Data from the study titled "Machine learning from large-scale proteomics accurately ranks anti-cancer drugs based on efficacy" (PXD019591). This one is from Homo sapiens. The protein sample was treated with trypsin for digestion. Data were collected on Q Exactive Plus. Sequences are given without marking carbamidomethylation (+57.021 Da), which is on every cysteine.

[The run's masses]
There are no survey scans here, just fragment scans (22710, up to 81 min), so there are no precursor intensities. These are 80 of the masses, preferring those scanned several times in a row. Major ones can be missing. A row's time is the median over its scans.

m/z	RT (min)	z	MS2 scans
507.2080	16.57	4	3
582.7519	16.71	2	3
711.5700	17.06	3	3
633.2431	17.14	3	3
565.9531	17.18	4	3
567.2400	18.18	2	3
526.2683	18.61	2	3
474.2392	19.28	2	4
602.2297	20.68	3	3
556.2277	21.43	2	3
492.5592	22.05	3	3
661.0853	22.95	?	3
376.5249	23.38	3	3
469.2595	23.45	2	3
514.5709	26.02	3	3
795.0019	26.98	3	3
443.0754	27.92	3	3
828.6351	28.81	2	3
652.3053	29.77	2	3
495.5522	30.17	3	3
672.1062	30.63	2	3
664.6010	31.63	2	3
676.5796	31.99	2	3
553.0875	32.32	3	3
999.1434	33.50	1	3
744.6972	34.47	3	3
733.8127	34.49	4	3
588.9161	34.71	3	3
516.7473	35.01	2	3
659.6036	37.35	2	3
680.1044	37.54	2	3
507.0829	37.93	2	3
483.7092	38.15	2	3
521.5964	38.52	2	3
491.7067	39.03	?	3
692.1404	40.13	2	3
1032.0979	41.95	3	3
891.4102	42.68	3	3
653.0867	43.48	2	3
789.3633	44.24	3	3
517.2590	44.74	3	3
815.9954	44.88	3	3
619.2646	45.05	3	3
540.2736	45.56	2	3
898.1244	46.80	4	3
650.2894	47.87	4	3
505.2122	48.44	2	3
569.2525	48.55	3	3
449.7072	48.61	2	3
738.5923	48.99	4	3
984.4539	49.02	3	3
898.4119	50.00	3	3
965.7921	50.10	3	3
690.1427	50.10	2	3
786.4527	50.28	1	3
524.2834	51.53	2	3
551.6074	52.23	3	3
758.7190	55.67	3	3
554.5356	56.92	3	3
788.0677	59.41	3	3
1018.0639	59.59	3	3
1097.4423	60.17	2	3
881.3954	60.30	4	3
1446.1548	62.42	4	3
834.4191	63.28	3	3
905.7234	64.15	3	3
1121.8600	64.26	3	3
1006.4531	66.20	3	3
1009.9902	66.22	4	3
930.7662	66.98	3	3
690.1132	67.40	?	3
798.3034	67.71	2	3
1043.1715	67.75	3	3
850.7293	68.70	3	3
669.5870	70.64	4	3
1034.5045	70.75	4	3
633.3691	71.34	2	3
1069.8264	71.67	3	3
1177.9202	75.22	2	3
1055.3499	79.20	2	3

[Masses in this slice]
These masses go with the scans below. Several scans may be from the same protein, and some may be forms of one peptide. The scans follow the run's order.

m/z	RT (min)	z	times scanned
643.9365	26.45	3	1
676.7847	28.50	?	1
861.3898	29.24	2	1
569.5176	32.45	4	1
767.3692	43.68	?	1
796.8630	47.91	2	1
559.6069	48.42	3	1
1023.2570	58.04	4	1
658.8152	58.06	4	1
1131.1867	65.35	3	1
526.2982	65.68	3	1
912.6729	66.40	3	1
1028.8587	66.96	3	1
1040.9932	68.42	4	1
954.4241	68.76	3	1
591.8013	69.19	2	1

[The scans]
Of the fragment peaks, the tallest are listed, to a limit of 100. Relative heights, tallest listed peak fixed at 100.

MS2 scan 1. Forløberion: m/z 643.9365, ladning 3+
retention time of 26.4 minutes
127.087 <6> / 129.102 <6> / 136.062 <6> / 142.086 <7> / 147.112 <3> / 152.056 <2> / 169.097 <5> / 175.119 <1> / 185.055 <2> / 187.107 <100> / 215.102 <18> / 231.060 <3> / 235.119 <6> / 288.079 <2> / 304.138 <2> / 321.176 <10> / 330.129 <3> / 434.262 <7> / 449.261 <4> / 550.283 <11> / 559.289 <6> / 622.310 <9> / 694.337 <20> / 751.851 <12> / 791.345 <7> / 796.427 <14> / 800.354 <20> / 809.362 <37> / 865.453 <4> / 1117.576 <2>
Possible peptides:
- DVDDGSGS(+79.97)PHSPHQLSSK [0.75]
- DVDDGSGSPHS(+79.97)PHQLSSK [0.15]
Localization is not certain.
Interpreted peaks (first sequence): y1 = 147.112, y3 = 321.176, y4 = 434.262, y7 = 796.427, y10 = 1117.576, y10++ = 559.289, b2 = 215.102, b3 = 330.129, y1-H2O = 129.102, y8-H2O = 865.453, y10-H2O++ = 550.283, y12-H3PO4++ = 622.310, y14-H3PO4++ = 694.337, y15-H3PO4++ = 751.851, y16-H3PO4++ = 809.362, a2 = 187.107, internal DD = 231.060, internal PH = 235.119, internal DDG = 288.079

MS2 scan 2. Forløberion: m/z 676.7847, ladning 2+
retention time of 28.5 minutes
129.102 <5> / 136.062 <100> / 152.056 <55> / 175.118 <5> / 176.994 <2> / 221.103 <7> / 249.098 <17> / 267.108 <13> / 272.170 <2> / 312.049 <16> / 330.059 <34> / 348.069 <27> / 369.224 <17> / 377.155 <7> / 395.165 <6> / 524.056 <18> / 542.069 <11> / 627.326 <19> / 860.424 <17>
Possible peptides:
- EHQTSAYS(+79.97)PPR [0.65]
- EHQTS(+79.97)AYSPPR [0.20]
- EHQT(+79.97)SAYSPPR [0.10]
Localization is not certain.
Interpreted peaks (first sequence): y1 = 175.118, y2 = 272.170, y3 = 369.224, b2 = 267.108, b3 = 395.165, y8-H3PO4 = 860.424, b2-H2O = 249.098, b3-H2O = 377.155

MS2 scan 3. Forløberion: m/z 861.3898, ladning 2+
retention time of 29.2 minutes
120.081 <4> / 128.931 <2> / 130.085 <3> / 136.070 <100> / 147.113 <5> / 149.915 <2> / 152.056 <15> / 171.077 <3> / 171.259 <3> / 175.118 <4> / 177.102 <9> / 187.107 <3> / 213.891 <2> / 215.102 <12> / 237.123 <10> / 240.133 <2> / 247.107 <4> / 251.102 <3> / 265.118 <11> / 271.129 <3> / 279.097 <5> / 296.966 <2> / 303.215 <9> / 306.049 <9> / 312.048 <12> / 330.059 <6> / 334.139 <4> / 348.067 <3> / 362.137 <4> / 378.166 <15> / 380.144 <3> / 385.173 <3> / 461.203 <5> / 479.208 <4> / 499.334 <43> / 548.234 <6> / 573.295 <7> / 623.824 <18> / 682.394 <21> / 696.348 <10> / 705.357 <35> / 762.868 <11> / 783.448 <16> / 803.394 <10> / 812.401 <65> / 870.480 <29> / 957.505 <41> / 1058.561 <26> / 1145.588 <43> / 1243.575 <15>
Possible peptides:
- VDYTSTSSTGGS(+79.97)PVRK [0.99]
Interpreted peaks: y1 = 147.113, y2 = 303.215, y4 = 499.334, y12 = 1243.575, b2 = 215.102, b3 = 378.166, b4 = 479.208, y1-NH3 = 130.085, y7-H3PO4 = 682.394, y8-H3PO4 = 783.448, y9-H3PO4 = 870.480, y10-H3PO4 = 957.505, y11-H3PO4 = 1058.561, y12-H3PO4 = 1145.588, y12-H3PO4++ = 573.295, y13-H3PO4++ = 623.824, y15-H3PO4++ = 762.868, b4-H2O = 461.203, b5-H2O = 548.234, a2 = 187.107, prec-H3PO4++ = 812.401, internal YT-CO = 237.123, internal YT-H2O = 247.107, internal DY-CO = 251.102, internal YT = 265.118, internal DY = 279.097, internal DYT-H2O = 362.137, internal DYT = 380.144

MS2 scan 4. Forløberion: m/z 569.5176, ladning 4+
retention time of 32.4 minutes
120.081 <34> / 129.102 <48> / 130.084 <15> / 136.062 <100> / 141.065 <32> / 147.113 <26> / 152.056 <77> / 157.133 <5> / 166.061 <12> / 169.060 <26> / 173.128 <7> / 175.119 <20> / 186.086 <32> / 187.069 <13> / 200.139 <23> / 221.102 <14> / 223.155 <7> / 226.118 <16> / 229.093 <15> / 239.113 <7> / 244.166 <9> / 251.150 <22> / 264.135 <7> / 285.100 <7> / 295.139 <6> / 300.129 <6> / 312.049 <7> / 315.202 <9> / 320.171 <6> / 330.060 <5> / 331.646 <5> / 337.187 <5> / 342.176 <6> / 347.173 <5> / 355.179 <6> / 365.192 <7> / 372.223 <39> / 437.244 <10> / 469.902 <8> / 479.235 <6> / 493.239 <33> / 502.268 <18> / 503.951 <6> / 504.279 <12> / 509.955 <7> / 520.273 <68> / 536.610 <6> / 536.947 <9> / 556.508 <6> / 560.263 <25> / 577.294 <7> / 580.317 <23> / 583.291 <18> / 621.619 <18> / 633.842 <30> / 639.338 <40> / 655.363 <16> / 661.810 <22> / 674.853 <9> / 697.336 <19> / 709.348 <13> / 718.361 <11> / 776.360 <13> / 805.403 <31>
Possible peptides:
- ANNIHSSPSFTHLDKSS(+79.97)PQK [0.50]
- ANNIHSSPSFTHLDKS(+79.97)SPQK [0.15]
- ANNIHSSPS(+79.97)FTHLDKSSPQK [0.15]
- ANNIHSS(+79.97)PSFTHLDKSSPQK [0.10]
Localization is not certain.
Interpreted peaks (first sequence): y1 = 147.113, y3 = 372.223, y9++ = 560.263, y13++ = 776.360, y16+++ = 621.619, y18+++ = 697.336, b2 = 186.086, b3 = 300.129, y1-H2O = 129.102, y1-NH3 = 130.084, b2-NH3 = 169.060, internal NNI = 342.176, internal NIH = 365.192, internal NNIH = 479.235, imm(F) = 120.081

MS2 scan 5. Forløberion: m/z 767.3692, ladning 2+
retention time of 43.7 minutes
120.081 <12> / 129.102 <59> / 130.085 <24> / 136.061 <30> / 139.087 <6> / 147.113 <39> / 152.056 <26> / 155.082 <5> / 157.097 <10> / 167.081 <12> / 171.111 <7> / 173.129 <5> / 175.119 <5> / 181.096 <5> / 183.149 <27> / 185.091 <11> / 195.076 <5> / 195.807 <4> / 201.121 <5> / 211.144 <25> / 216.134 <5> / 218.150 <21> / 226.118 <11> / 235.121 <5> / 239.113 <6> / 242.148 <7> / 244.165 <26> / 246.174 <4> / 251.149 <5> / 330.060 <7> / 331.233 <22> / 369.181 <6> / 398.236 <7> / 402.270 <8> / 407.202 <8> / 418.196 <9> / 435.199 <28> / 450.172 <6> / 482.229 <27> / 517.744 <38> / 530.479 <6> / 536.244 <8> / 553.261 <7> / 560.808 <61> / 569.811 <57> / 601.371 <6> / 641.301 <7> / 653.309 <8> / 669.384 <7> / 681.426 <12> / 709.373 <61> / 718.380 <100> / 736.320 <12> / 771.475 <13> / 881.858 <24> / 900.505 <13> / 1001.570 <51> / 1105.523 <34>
Possible peptides:
- S(+79.97)DIHTEAVQAALAK [0.99]
Interpreted peaks: y1 = 147.113, y2 = 218.150, y3 = 331.233, y4 = 402.270, y6 = 601.371, y8 = 771.475, y9 = 900.505, y10 = 1001.570, y11++ = 569.811, y1-H2O = 129.102, y1-NH3 = 130.085, y2-NH3 = 201.121, y11-H2O++ = 560.808, b4-H3PO4 = 435.199, b5-H3PO4 = 536.244, b7-H3PO4 = 736.320, b8-H3PO4++ = 418.196, b9-H3PO4++ = 482.229, b10-H3PO4++ = 517.744, b11-H3PO4 = 1105.523, b11-H3PO4++ = 553.261, prec-H3PO4++ = 718.380, internal AV = 171.111, internal HT = 239.113, internal IH = 251.149

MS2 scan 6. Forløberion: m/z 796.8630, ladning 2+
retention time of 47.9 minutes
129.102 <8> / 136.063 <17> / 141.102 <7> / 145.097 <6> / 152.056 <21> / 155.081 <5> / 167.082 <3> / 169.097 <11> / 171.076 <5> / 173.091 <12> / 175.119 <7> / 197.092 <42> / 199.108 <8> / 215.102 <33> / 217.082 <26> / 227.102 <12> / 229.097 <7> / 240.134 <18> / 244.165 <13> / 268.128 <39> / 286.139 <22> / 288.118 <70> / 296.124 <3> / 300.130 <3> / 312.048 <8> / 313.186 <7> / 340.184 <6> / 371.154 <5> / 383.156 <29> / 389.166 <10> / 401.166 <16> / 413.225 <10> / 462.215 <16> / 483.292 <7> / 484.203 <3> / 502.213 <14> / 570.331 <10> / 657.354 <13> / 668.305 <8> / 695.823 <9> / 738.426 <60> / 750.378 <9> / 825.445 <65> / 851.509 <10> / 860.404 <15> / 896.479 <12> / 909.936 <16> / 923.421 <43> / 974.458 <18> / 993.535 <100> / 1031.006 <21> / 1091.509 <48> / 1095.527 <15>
Possible peptides:
- (+42.01)-ATADTPAPASSGLS(+79.97)PK [0.98]
Interpreted peaks: y2 = 244.165, y6 = 668.305, y9 = 923.421, y9++ = 462.215, y11 = 1091.509, b2 = 215.102, b3 = 286.139, b4 = 401.166, b5 = 502.213, y1-H2O = 129.102, y3-H3PO4 = 313.186, y5-H3PO4 = 483.292, y7-H3PO4 = 657.354, y9-H3PO4 = 825.445, y9-H3PO4++ = 413.225, y10-H3PO4 = 896.479, y11-H3PO4 = 993.535, b2-H2O = 197.092, b3-H2O = 268.128, b4-H2O = 383.156, b5-H2O = 484.203, internal PA-CO = 141.102, internal TA-CO = 145.097, internal TA-H2O = 155.081, internal PA = 169.097, internal TA = 173.091, internal TP = 199.108, internal DT = 217.082, internal APA = 240.134, internal TAD = 288.118, internal TADT = 389.166

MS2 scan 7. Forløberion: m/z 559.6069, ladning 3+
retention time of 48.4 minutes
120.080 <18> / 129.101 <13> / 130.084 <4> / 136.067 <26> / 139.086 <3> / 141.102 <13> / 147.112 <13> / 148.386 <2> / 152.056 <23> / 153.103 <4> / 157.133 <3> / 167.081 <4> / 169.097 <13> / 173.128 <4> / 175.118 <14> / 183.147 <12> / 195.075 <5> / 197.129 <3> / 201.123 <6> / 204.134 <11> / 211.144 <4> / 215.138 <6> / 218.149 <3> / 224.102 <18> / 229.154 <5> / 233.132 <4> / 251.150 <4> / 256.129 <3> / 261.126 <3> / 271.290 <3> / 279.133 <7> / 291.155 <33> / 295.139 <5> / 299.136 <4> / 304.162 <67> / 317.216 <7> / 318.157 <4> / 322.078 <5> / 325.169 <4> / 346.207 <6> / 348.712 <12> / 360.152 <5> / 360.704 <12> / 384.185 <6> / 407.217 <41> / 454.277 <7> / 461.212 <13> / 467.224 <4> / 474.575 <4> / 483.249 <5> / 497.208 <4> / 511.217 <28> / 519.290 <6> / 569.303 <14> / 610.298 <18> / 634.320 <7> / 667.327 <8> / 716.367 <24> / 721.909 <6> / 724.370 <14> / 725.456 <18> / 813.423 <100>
Possible peptides:
- IPASQT(+79.97)SVPFDHLGK [0.35]
- IPAS(+79.97)QTSVPFDHLGK [0.35]
- IPASQTS(+79.97)VPFDHLGK [0.30]
Localization is not certain.
Interpreted peaks (first sequence): y1 = 147.112, y2 = 204.134, y3 = 317.216, y4 = 454.277, y5 = 569.303, y6 = 716.367, y7 = 813.423, y7++ = 407.217, b2 = 211.144, y1-H2O = 129.101, y1-NH3 = 130.084, a2 = 183.147, internal PAS = 256.129, internal PFD = 360.152, internal PASQ = 384.185, internal PFDHL = 610.298, imm(F) = 120.080

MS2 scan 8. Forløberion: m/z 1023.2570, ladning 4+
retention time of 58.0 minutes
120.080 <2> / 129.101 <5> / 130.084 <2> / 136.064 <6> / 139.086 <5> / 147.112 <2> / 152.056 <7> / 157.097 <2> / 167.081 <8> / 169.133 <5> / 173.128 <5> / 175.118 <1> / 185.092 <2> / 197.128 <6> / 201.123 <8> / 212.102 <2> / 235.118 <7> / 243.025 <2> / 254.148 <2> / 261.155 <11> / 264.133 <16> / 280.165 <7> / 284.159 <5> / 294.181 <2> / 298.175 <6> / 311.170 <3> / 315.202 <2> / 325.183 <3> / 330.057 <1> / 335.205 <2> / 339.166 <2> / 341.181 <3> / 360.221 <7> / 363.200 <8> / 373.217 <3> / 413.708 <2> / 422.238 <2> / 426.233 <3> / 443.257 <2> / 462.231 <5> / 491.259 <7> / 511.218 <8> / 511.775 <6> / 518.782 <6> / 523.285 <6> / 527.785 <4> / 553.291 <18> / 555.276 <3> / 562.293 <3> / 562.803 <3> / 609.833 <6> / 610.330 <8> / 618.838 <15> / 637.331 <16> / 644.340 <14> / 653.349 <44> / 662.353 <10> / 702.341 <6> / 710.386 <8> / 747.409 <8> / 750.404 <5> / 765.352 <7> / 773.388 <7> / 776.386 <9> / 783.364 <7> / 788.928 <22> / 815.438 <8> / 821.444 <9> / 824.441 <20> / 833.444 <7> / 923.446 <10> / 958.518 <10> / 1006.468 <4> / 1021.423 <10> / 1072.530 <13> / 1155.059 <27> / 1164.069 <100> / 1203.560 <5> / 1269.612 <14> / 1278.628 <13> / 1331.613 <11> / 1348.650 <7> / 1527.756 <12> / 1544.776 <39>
Possible peptides:
- S(+79.97)PPVQPHTPVTISLGTAPSLQNNQPVEFNHAINYVNK as its M+1 isotope [0.75]
- SPPVQPHT(+79.97)PVTISLGTAPSLQNNQPVEFNHAINYVNK as its M+1 isotope [0.25]
Localization is not certain.
Interpreted peaks (first sequence): y1 = 147.112, y2 = 261.155, y3 = 360.221, y4 = 523.285, y5 = 637.331, y6 = 750.404, y7 = 821.444, y8 = 958.518, y9 = 1072.530, y11 = 1348.650, y13 = 1544.776, b9++ = 511.218, y1-H2O = 129.101, y1-NH3 = 130.084, y11-NH3 = 1331.613, y13-NH3 = 1527.756, y17-NH3++ = 1006.468, y20-NH3++ = 1155.059, y23-NH3++ = 1269.612, b2-H3PO4 = 167.081, b3-H3PO4 = 264.133, b4-H3PO4 = 363.200, b5-H3PO4 = 491.259, b8-H3PO4++ = 413.708, b9-H3PO4++ = 462.231, b10-H3PO4++ = 511.775, b11-H2O = 1203.560, b11-H3PO4++ = 562.293, b12-H3PO4++ = 618.838, b13-H3PO4++ = 662.353, b13-H2O++ = 702.341, b15-H3PO4++ = 747.409, b17-H3PO4++ = 833.444, internal TPV-H2O = 280.165, internal PPV = 294.181, internal TPV = 298.175, internal PVQ = 325.183, internal PPVQ = 422.238, internal PSLQ = 426.233, imm(F) = 120.080

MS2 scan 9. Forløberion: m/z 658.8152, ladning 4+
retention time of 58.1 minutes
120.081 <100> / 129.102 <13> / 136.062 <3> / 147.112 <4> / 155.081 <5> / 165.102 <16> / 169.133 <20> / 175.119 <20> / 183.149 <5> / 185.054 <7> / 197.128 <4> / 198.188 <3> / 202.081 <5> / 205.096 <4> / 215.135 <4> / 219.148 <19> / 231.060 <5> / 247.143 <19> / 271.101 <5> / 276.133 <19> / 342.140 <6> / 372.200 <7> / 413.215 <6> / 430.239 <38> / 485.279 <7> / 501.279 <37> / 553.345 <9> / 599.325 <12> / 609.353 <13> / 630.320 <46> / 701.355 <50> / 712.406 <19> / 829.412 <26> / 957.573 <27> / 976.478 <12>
Possible peptides:
- SNSAPLIHGLSDTS(+79.97)PVFQAEAPSAR [0.40]
- SNS(+79.97)APLIHGLSDTSPVFQAEAPSAR [0.35]
- SNSAPLIHGLS(+79.97)DTSPVFQAEAPSAR [0.10]
- SNSAPLIHGLSDT(+79.97)SPVFQAEAPSAR [0.05]
Localization is not certain.
Interpreted peaks (first sequence): y1 = 175.119, y4 = 430.239, y5 = 501.279, y6 = 630.320, y7 = 701.355, y8 = 829.412, y9 = 976.478, b2 = 202.081, y4-NH3 = 413.215, b2-NH3 = 185.054, b3-H2O = 271.101, b4-H2O = 342.140, internal PV-CO = 169.133, internal PV = 197.128, internal VF-CO = 219.148, internal VF = 247.143, internal FQ = 276.133, imm(F) = 120.081

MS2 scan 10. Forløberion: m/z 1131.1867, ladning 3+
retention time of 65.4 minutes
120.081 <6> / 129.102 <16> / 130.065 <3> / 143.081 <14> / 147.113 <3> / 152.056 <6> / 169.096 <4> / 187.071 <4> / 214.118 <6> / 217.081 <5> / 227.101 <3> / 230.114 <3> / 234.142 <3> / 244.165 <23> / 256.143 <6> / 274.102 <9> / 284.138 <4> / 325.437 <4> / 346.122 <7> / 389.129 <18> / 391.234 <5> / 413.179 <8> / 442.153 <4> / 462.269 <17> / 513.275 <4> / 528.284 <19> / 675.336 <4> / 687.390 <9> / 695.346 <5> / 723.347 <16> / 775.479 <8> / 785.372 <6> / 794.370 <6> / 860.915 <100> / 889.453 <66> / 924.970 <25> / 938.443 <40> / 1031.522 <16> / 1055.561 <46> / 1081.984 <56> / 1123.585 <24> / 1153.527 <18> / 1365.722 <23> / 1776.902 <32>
Possible peptides:
- AASGEDSTEEALAAAAAPWEGGPVPGVDRS(+79.97)PFAK [0.90]
Interpreted peaks: y1 = 147.113, y4 = 462.269, y6 = 785.372, y10 = 1153.527, y12++ = 675.336, y17++ = 938.443, b2 = 143.081, b3 = 230.114, y1-H2O = 129.102, y6-H3PO4 = 687.390, y10-H3PO4 = 1055.561, y10-H3PO4++ = 528.284, y14-H3PO4 = 1365.722, y14-H2O++ = 723.347, y17-H3PO4++ = 889.453, y18-H3PO4++ = 924.970, y21-H3PO4++ = 1031.522, y23-H3PO4++ = 1123.585, internal AP = 169.096, internal GE = 187.071, internal AAA = 214.118, internal PW-CO = 256.143, internal SGE = 274.102, internal PW = 284.138, internal SGED = 389.129, internal PWE = 413.179, imm(F) = 120.081

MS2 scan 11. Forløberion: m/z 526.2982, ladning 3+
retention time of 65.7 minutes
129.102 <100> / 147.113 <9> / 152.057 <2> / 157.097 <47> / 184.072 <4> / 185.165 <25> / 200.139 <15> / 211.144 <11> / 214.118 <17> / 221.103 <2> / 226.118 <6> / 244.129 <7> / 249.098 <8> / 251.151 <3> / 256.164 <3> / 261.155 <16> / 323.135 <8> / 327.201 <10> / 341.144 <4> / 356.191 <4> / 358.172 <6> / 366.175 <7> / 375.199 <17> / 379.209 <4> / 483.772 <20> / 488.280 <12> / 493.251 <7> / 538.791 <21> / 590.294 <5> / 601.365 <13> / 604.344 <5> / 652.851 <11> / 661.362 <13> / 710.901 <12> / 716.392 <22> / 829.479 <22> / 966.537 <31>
Possible peptides:
- KSSLM(+15.99)VARSILNNK [0.90]
Interpreted peaks: y1 = 147.113, y2 = 261.155, y3 = 375.199, y4 = 488.280, y5 = 601.365, y1-H2O = 129.102, y2-NH3 = 244.129, y3-NH3 = 358.172

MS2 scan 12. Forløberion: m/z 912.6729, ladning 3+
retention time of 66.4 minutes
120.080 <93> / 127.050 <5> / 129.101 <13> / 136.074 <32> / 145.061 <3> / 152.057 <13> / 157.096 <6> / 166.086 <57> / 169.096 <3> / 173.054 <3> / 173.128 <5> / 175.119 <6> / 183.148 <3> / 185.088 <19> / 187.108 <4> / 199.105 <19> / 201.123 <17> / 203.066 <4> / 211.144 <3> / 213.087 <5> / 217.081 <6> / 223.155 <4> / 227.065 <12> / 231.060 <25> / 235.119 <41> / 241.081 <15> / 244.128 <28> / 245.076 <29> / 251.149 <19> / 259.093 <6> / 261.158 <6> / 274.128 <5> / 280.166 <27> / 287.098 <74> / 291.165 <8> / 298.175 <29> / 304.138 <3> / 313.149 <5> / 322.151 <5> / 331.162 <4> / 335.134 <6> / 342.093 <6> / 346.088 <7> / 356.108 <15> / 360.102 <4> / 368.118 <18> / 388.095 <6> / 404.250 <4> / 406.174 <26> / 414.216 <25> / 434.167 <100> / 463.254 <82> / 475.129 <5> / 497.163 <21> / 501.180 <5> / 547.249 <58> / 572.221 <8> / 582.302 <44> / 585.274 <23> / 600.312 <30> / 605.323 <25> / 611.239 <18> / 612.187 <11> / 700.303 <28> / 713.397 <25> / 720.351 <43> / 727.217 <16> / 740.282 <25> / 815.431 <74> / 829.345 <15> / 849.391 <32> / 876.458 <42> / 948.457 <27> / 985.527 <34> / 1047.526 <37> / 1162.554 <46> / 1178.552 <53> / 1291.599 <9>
Possible peptides:
- SGVSS(+79.97)DNEDDDDEEDGNYLHPSLF [0.85]
- SGVS(+79.97)SDNEDDDDEEDGNYLHPSLF [0.15]
Localization is not certain.
Interpreted peaks (first sequence): y1 = 166.086, y4 = 463.254, y5 = 600.312, y6 = 713.397, y7 = 876.458, y9 = 1047.526, y10 = 1162.554, y11 = 1291.599, b2 = 145.061, b3 = 244.128, b4 = 331.162, y2-H2O = 261.158, y5-H2O = 582.302, b2-H2O = 127.050, b4-H2O = 313.149, internal PSL-H2O = 280.166, internal DGN = 287.098, internal PSL = 298.175, internal HPS-H2O = 304.138, internal HPS = 322.151, internal GNY = 335.134, internal EDD-H2O = 342.093, internal DDD = 346.088, internal EDD = 360.102, internal YLH = 414.216, internal EDDD = 475.129, imm(F) = 120.080, imm(Y) = 136.074

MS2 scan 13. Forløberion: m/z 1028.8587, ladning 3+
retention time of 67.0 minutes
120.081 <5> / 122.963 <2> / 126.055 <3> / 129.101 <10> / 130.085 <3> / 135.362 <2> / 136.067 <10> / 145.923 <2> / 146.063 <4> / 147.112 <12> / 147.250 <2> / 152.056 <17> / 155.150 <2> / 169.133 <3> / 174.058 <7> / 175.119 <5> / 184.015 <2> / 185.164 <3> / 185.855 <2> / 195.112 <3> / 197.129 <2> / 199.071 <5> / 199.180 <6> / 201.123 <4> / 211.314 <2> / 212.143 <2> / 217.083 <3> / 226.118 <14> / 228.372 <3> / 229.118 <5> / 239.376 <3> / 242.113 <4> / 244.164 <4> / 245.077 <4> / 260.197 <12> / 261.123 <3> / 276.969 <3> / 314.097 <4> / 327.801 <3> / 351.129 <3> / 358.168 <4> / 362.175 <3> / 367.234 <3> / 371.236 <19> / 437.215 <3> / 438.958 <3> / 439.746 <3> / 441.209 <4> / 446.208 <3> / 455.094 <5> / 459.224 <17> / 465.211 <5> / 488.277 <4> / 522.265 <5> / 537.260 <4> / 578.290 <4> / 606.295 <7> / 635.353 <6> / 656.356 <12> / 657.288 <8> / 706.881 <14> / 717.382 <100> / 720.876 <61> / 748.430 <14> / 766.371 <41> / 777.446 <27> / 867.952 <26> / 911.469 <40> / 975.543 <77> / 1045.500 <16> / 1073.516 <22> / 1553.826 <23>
Possible peptides:
- VLGDHLLLDPTHELPPYTPPPMLS(+79.97)PVR [0.90]
Interpreted peaks: y1 = 175.119, y3 = 371.236, y9 = 1073.516, y9++ = 537.260, y13++ = 766.371, b5 = 522.265, b6 = 635.353, b7 = 748.430, b12++ = 656.356, b13++ = 720.876, b14 = 1553.826, y8-H3PO4++ = 439.746, y9-H3PO4 = 975.543, y9-H3PO4++ = 488.277, y13-H3PO4++ = 717.382, a2 = 185.164, internal PV-CO = 169.133, internal PP = 195.112, internal PV = 197.129, internal LD-CO = 201.123, internal LD = 229.118, internal PY = 261.123, internal PPYT = 459.224, internal PTHE = 465.211, internal PTHEL = 578.290

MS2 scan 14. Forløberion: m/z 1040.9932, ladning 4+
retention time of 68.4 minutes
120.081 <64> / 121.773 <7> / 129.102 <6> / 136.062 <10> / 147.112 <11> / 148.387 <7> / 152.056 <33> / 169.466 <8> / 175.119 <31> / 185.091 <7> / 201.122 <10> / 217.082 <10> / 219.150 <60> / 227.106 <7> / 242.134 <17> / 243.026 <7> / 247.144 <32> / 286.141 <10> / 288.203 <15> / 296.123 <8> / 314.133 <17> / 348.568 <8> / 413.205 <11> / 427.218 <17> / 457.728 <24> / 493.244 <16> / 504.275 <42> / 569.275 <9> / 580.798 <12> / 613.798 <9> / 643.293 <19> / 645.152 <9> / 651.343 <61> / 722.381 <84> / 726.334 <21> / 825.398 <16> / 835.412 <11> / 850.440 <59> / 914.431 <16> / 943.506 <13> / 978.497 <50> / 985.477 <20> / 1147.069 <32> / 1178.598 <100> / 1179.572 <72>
Possible peptides:
- VFPSEITDTVAASTAQSPGM(+15.99)NLSHSAS(+79.97)SLSLQQAFSELR [0.25]
- VFPSEITDTVAASTAQSPGM(+15.99)NLSHS(+79.97)ASSLSLQQAFSELR [0.20]
- VFPSEITDTVAASTAQSPGM(+15.99)NLS(+79.97)HSASSLSLQQAFSELR [0.20]
- VFPSEITDTVAASTAQSPGM(+15.99)NLSHSASS(+79.97)LSLQQAFSELR [0.15]
Localization is not certain.
Interpreted peaks (first sequence): y1 = 175.119, y2 = 288.203, y4 = 504.275, y5 = 651.343, y6 = 722.381, y7 = 850.440, y8 = 978.497, y10 = 1178.598, y17+++ = 643.293, b2 = 247.144, y10-H2O++ = 580.798, y22-H3PO4++ = 1179.572, a2 = 219.150, internal PS = 185.091, internal TV = 201.122, internal SE = 217.082, internal PSE-H2O = 296.123, internal PSE = 314.133, internal PSEI = 427.218, imm(F) = 120.081

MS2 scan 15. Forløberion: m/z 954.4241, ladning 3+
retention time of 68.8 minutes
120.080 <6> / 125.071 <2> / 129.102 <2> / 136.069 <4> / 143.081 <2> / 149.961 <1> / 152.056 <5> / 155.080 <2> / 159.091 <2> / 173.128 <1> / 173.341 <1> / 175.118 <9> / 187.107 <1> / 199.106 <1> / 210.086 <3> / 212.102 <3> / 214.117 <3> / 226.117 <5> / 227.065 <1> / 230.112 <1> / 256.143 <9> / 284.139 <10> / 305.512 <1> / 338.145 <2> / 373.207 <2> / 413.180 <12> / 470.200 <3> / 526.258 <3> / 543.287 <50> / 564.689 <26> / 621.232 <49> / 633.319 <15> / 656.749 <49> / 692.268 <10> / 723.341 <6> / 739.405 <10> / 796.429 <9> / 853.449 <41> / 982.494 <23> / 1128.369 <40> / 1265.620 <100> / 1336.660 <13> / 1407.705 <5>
Possible peptides:
- AASGEDS(+79.97)TEEALAAAAAPWEGGPVPGVDR [0.50]
- AASGEDST(+79.97)EEALAAAAAPWEGGPVPGVDR [0.25]
- AAS(+79.97)GEDSTEEALAAAAAPWEGGPVPGVDR [0.15]
Localization is not certain.
Interpreted peaks (first sequence): y1 = 175.118, y5 = 543.287, y7 = 739.405, y8 = 796.429, y9 = 853.449, y10 = 982.494, y12 = 1265.620, y12++ = 633.319, y13 = 1336.660, y14 = 1407.705, b2 = 143.081, b3 = 230.112, b11 = 1128.369, y5-NH3 = 526.258, b2-H2O = 125.071, b3-H2O = 212.102, internal GP = 155.080, internal AAA = 214.117, internal PW-CO = 256.143, internal PW = 284.139, internal PWE = 413.180, internal PWEG = 470.200, imm(W) = 159.091

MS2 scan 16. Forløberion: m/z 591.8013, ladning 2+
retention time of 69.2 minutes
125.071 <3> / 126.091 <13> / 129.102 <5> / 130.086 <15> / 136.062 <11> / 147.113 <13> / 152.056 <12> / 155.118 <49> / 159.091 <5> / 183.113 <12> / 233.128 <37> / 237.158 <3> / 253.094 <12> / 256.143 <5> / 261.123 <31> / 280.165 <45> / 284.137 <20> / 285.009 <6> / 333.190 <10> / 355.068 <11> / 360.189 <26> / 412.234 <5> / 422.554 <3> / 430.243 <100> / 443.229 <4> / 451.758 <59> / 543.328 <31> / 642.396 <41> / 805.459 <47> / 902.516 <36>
Possible peptides:
- S(+79.97)LPYVLPWK [0.99]
Interpreted peaks: y1 = 147.113, y2 = 333.190, y3 = 430.243, y4 = 543.328, y5 = 642.396, y6 = 805.459, y7 = 902.516, y7++ = 451.758, y1-H2O = 129.102, y1-NH3 = 130.086, y3-H2O = 412.234, b2-H3PO4 = 183.113, b3-H3PO4 = 280.165, b4-H3PO4 = 443.229, a2 = 253.094, internal PY-CO = 233.128, internal PW-CO = 256.143, internal PY = 261.123, internal PW = 284.137, internal PYV = 360.189, imm(W) = 159.091

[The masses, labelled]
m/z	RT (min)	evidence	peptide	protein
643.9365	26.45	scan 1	DVDDGSGS(+79.97)PHSPHQLSSK (site uncertain)	WNK1
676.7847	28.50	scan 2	EHQTSAYS(+79.97)PPR (site uncertain)	ZFYVE19
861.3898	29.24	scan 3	VDYTSTSSTGGS(+79.97)PVRK	RBBP6
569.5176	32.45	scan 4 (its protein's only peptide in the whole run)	ANNIHSSPSFTHLDKSS(+79.97)PQK (site uncertain)	MCPH1 (rests on one peptide)
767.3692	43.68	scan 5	S(+79.97)DIHTEAVQAALAK	DIP2B
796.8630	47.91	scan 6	(+42.01)-ATADTPAPASSGLS(+79.97)PK	ZFC3H1
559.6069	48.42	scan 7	IPASQT(+79.97)SVPFDHLGK (site uncertain)	CSNK1E
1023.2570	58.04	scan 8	S(+79.97)PPVQPHTPVTISLGTAPSLQNNQPVEFNHAINYVNK as its M+1 isotope (site uncertain)	SIN3A
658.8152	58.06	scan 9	SNSAPLIHGLSDTS(+79.97)PVFQAEAPSAR (site uncertain)	PABIR1
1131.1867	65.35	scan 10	AASGEDSTEEALAAAAAPWEGGPVPGVDRS(+79.97)PFAK	WASHC2A
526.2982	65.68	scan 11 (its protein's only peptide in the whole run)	KSSLM(+15.99)VARSILNNK	AKAP8L (rests on one peptide)
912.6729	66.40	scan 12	SGVSS(+79.97)DNEDDDDEEDGNYLHPSLF (site uncertain)	SFSWAP
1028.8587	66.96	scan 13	VLGDHLLLDPTHELPPYTPPPMLS(+79.97)PVR	TRERF1
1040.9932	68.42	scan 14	VFPSEITDTVAASTAQSPGM(+15.99)NLSHSAS(+79.97)SLSLQQAFSELR (only a guess)	WNK1, if the peptide is right
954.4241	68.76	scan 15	AASGEDS(+79.97)TEEALAAAAAPWEGGPVPGVDR (site uncertain)	WASHC2A
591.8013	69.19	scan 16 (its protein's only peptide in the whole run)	S(+79.97)LPYVLPWK	GTSF1 (rests on one peptide)

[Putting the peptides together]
- Scans 10 and 15: 2 peptides of WASH complex subunit 2A (WASHC2A, Q641Q2). These scans cover residues 1085-1118 of its 1341 residues.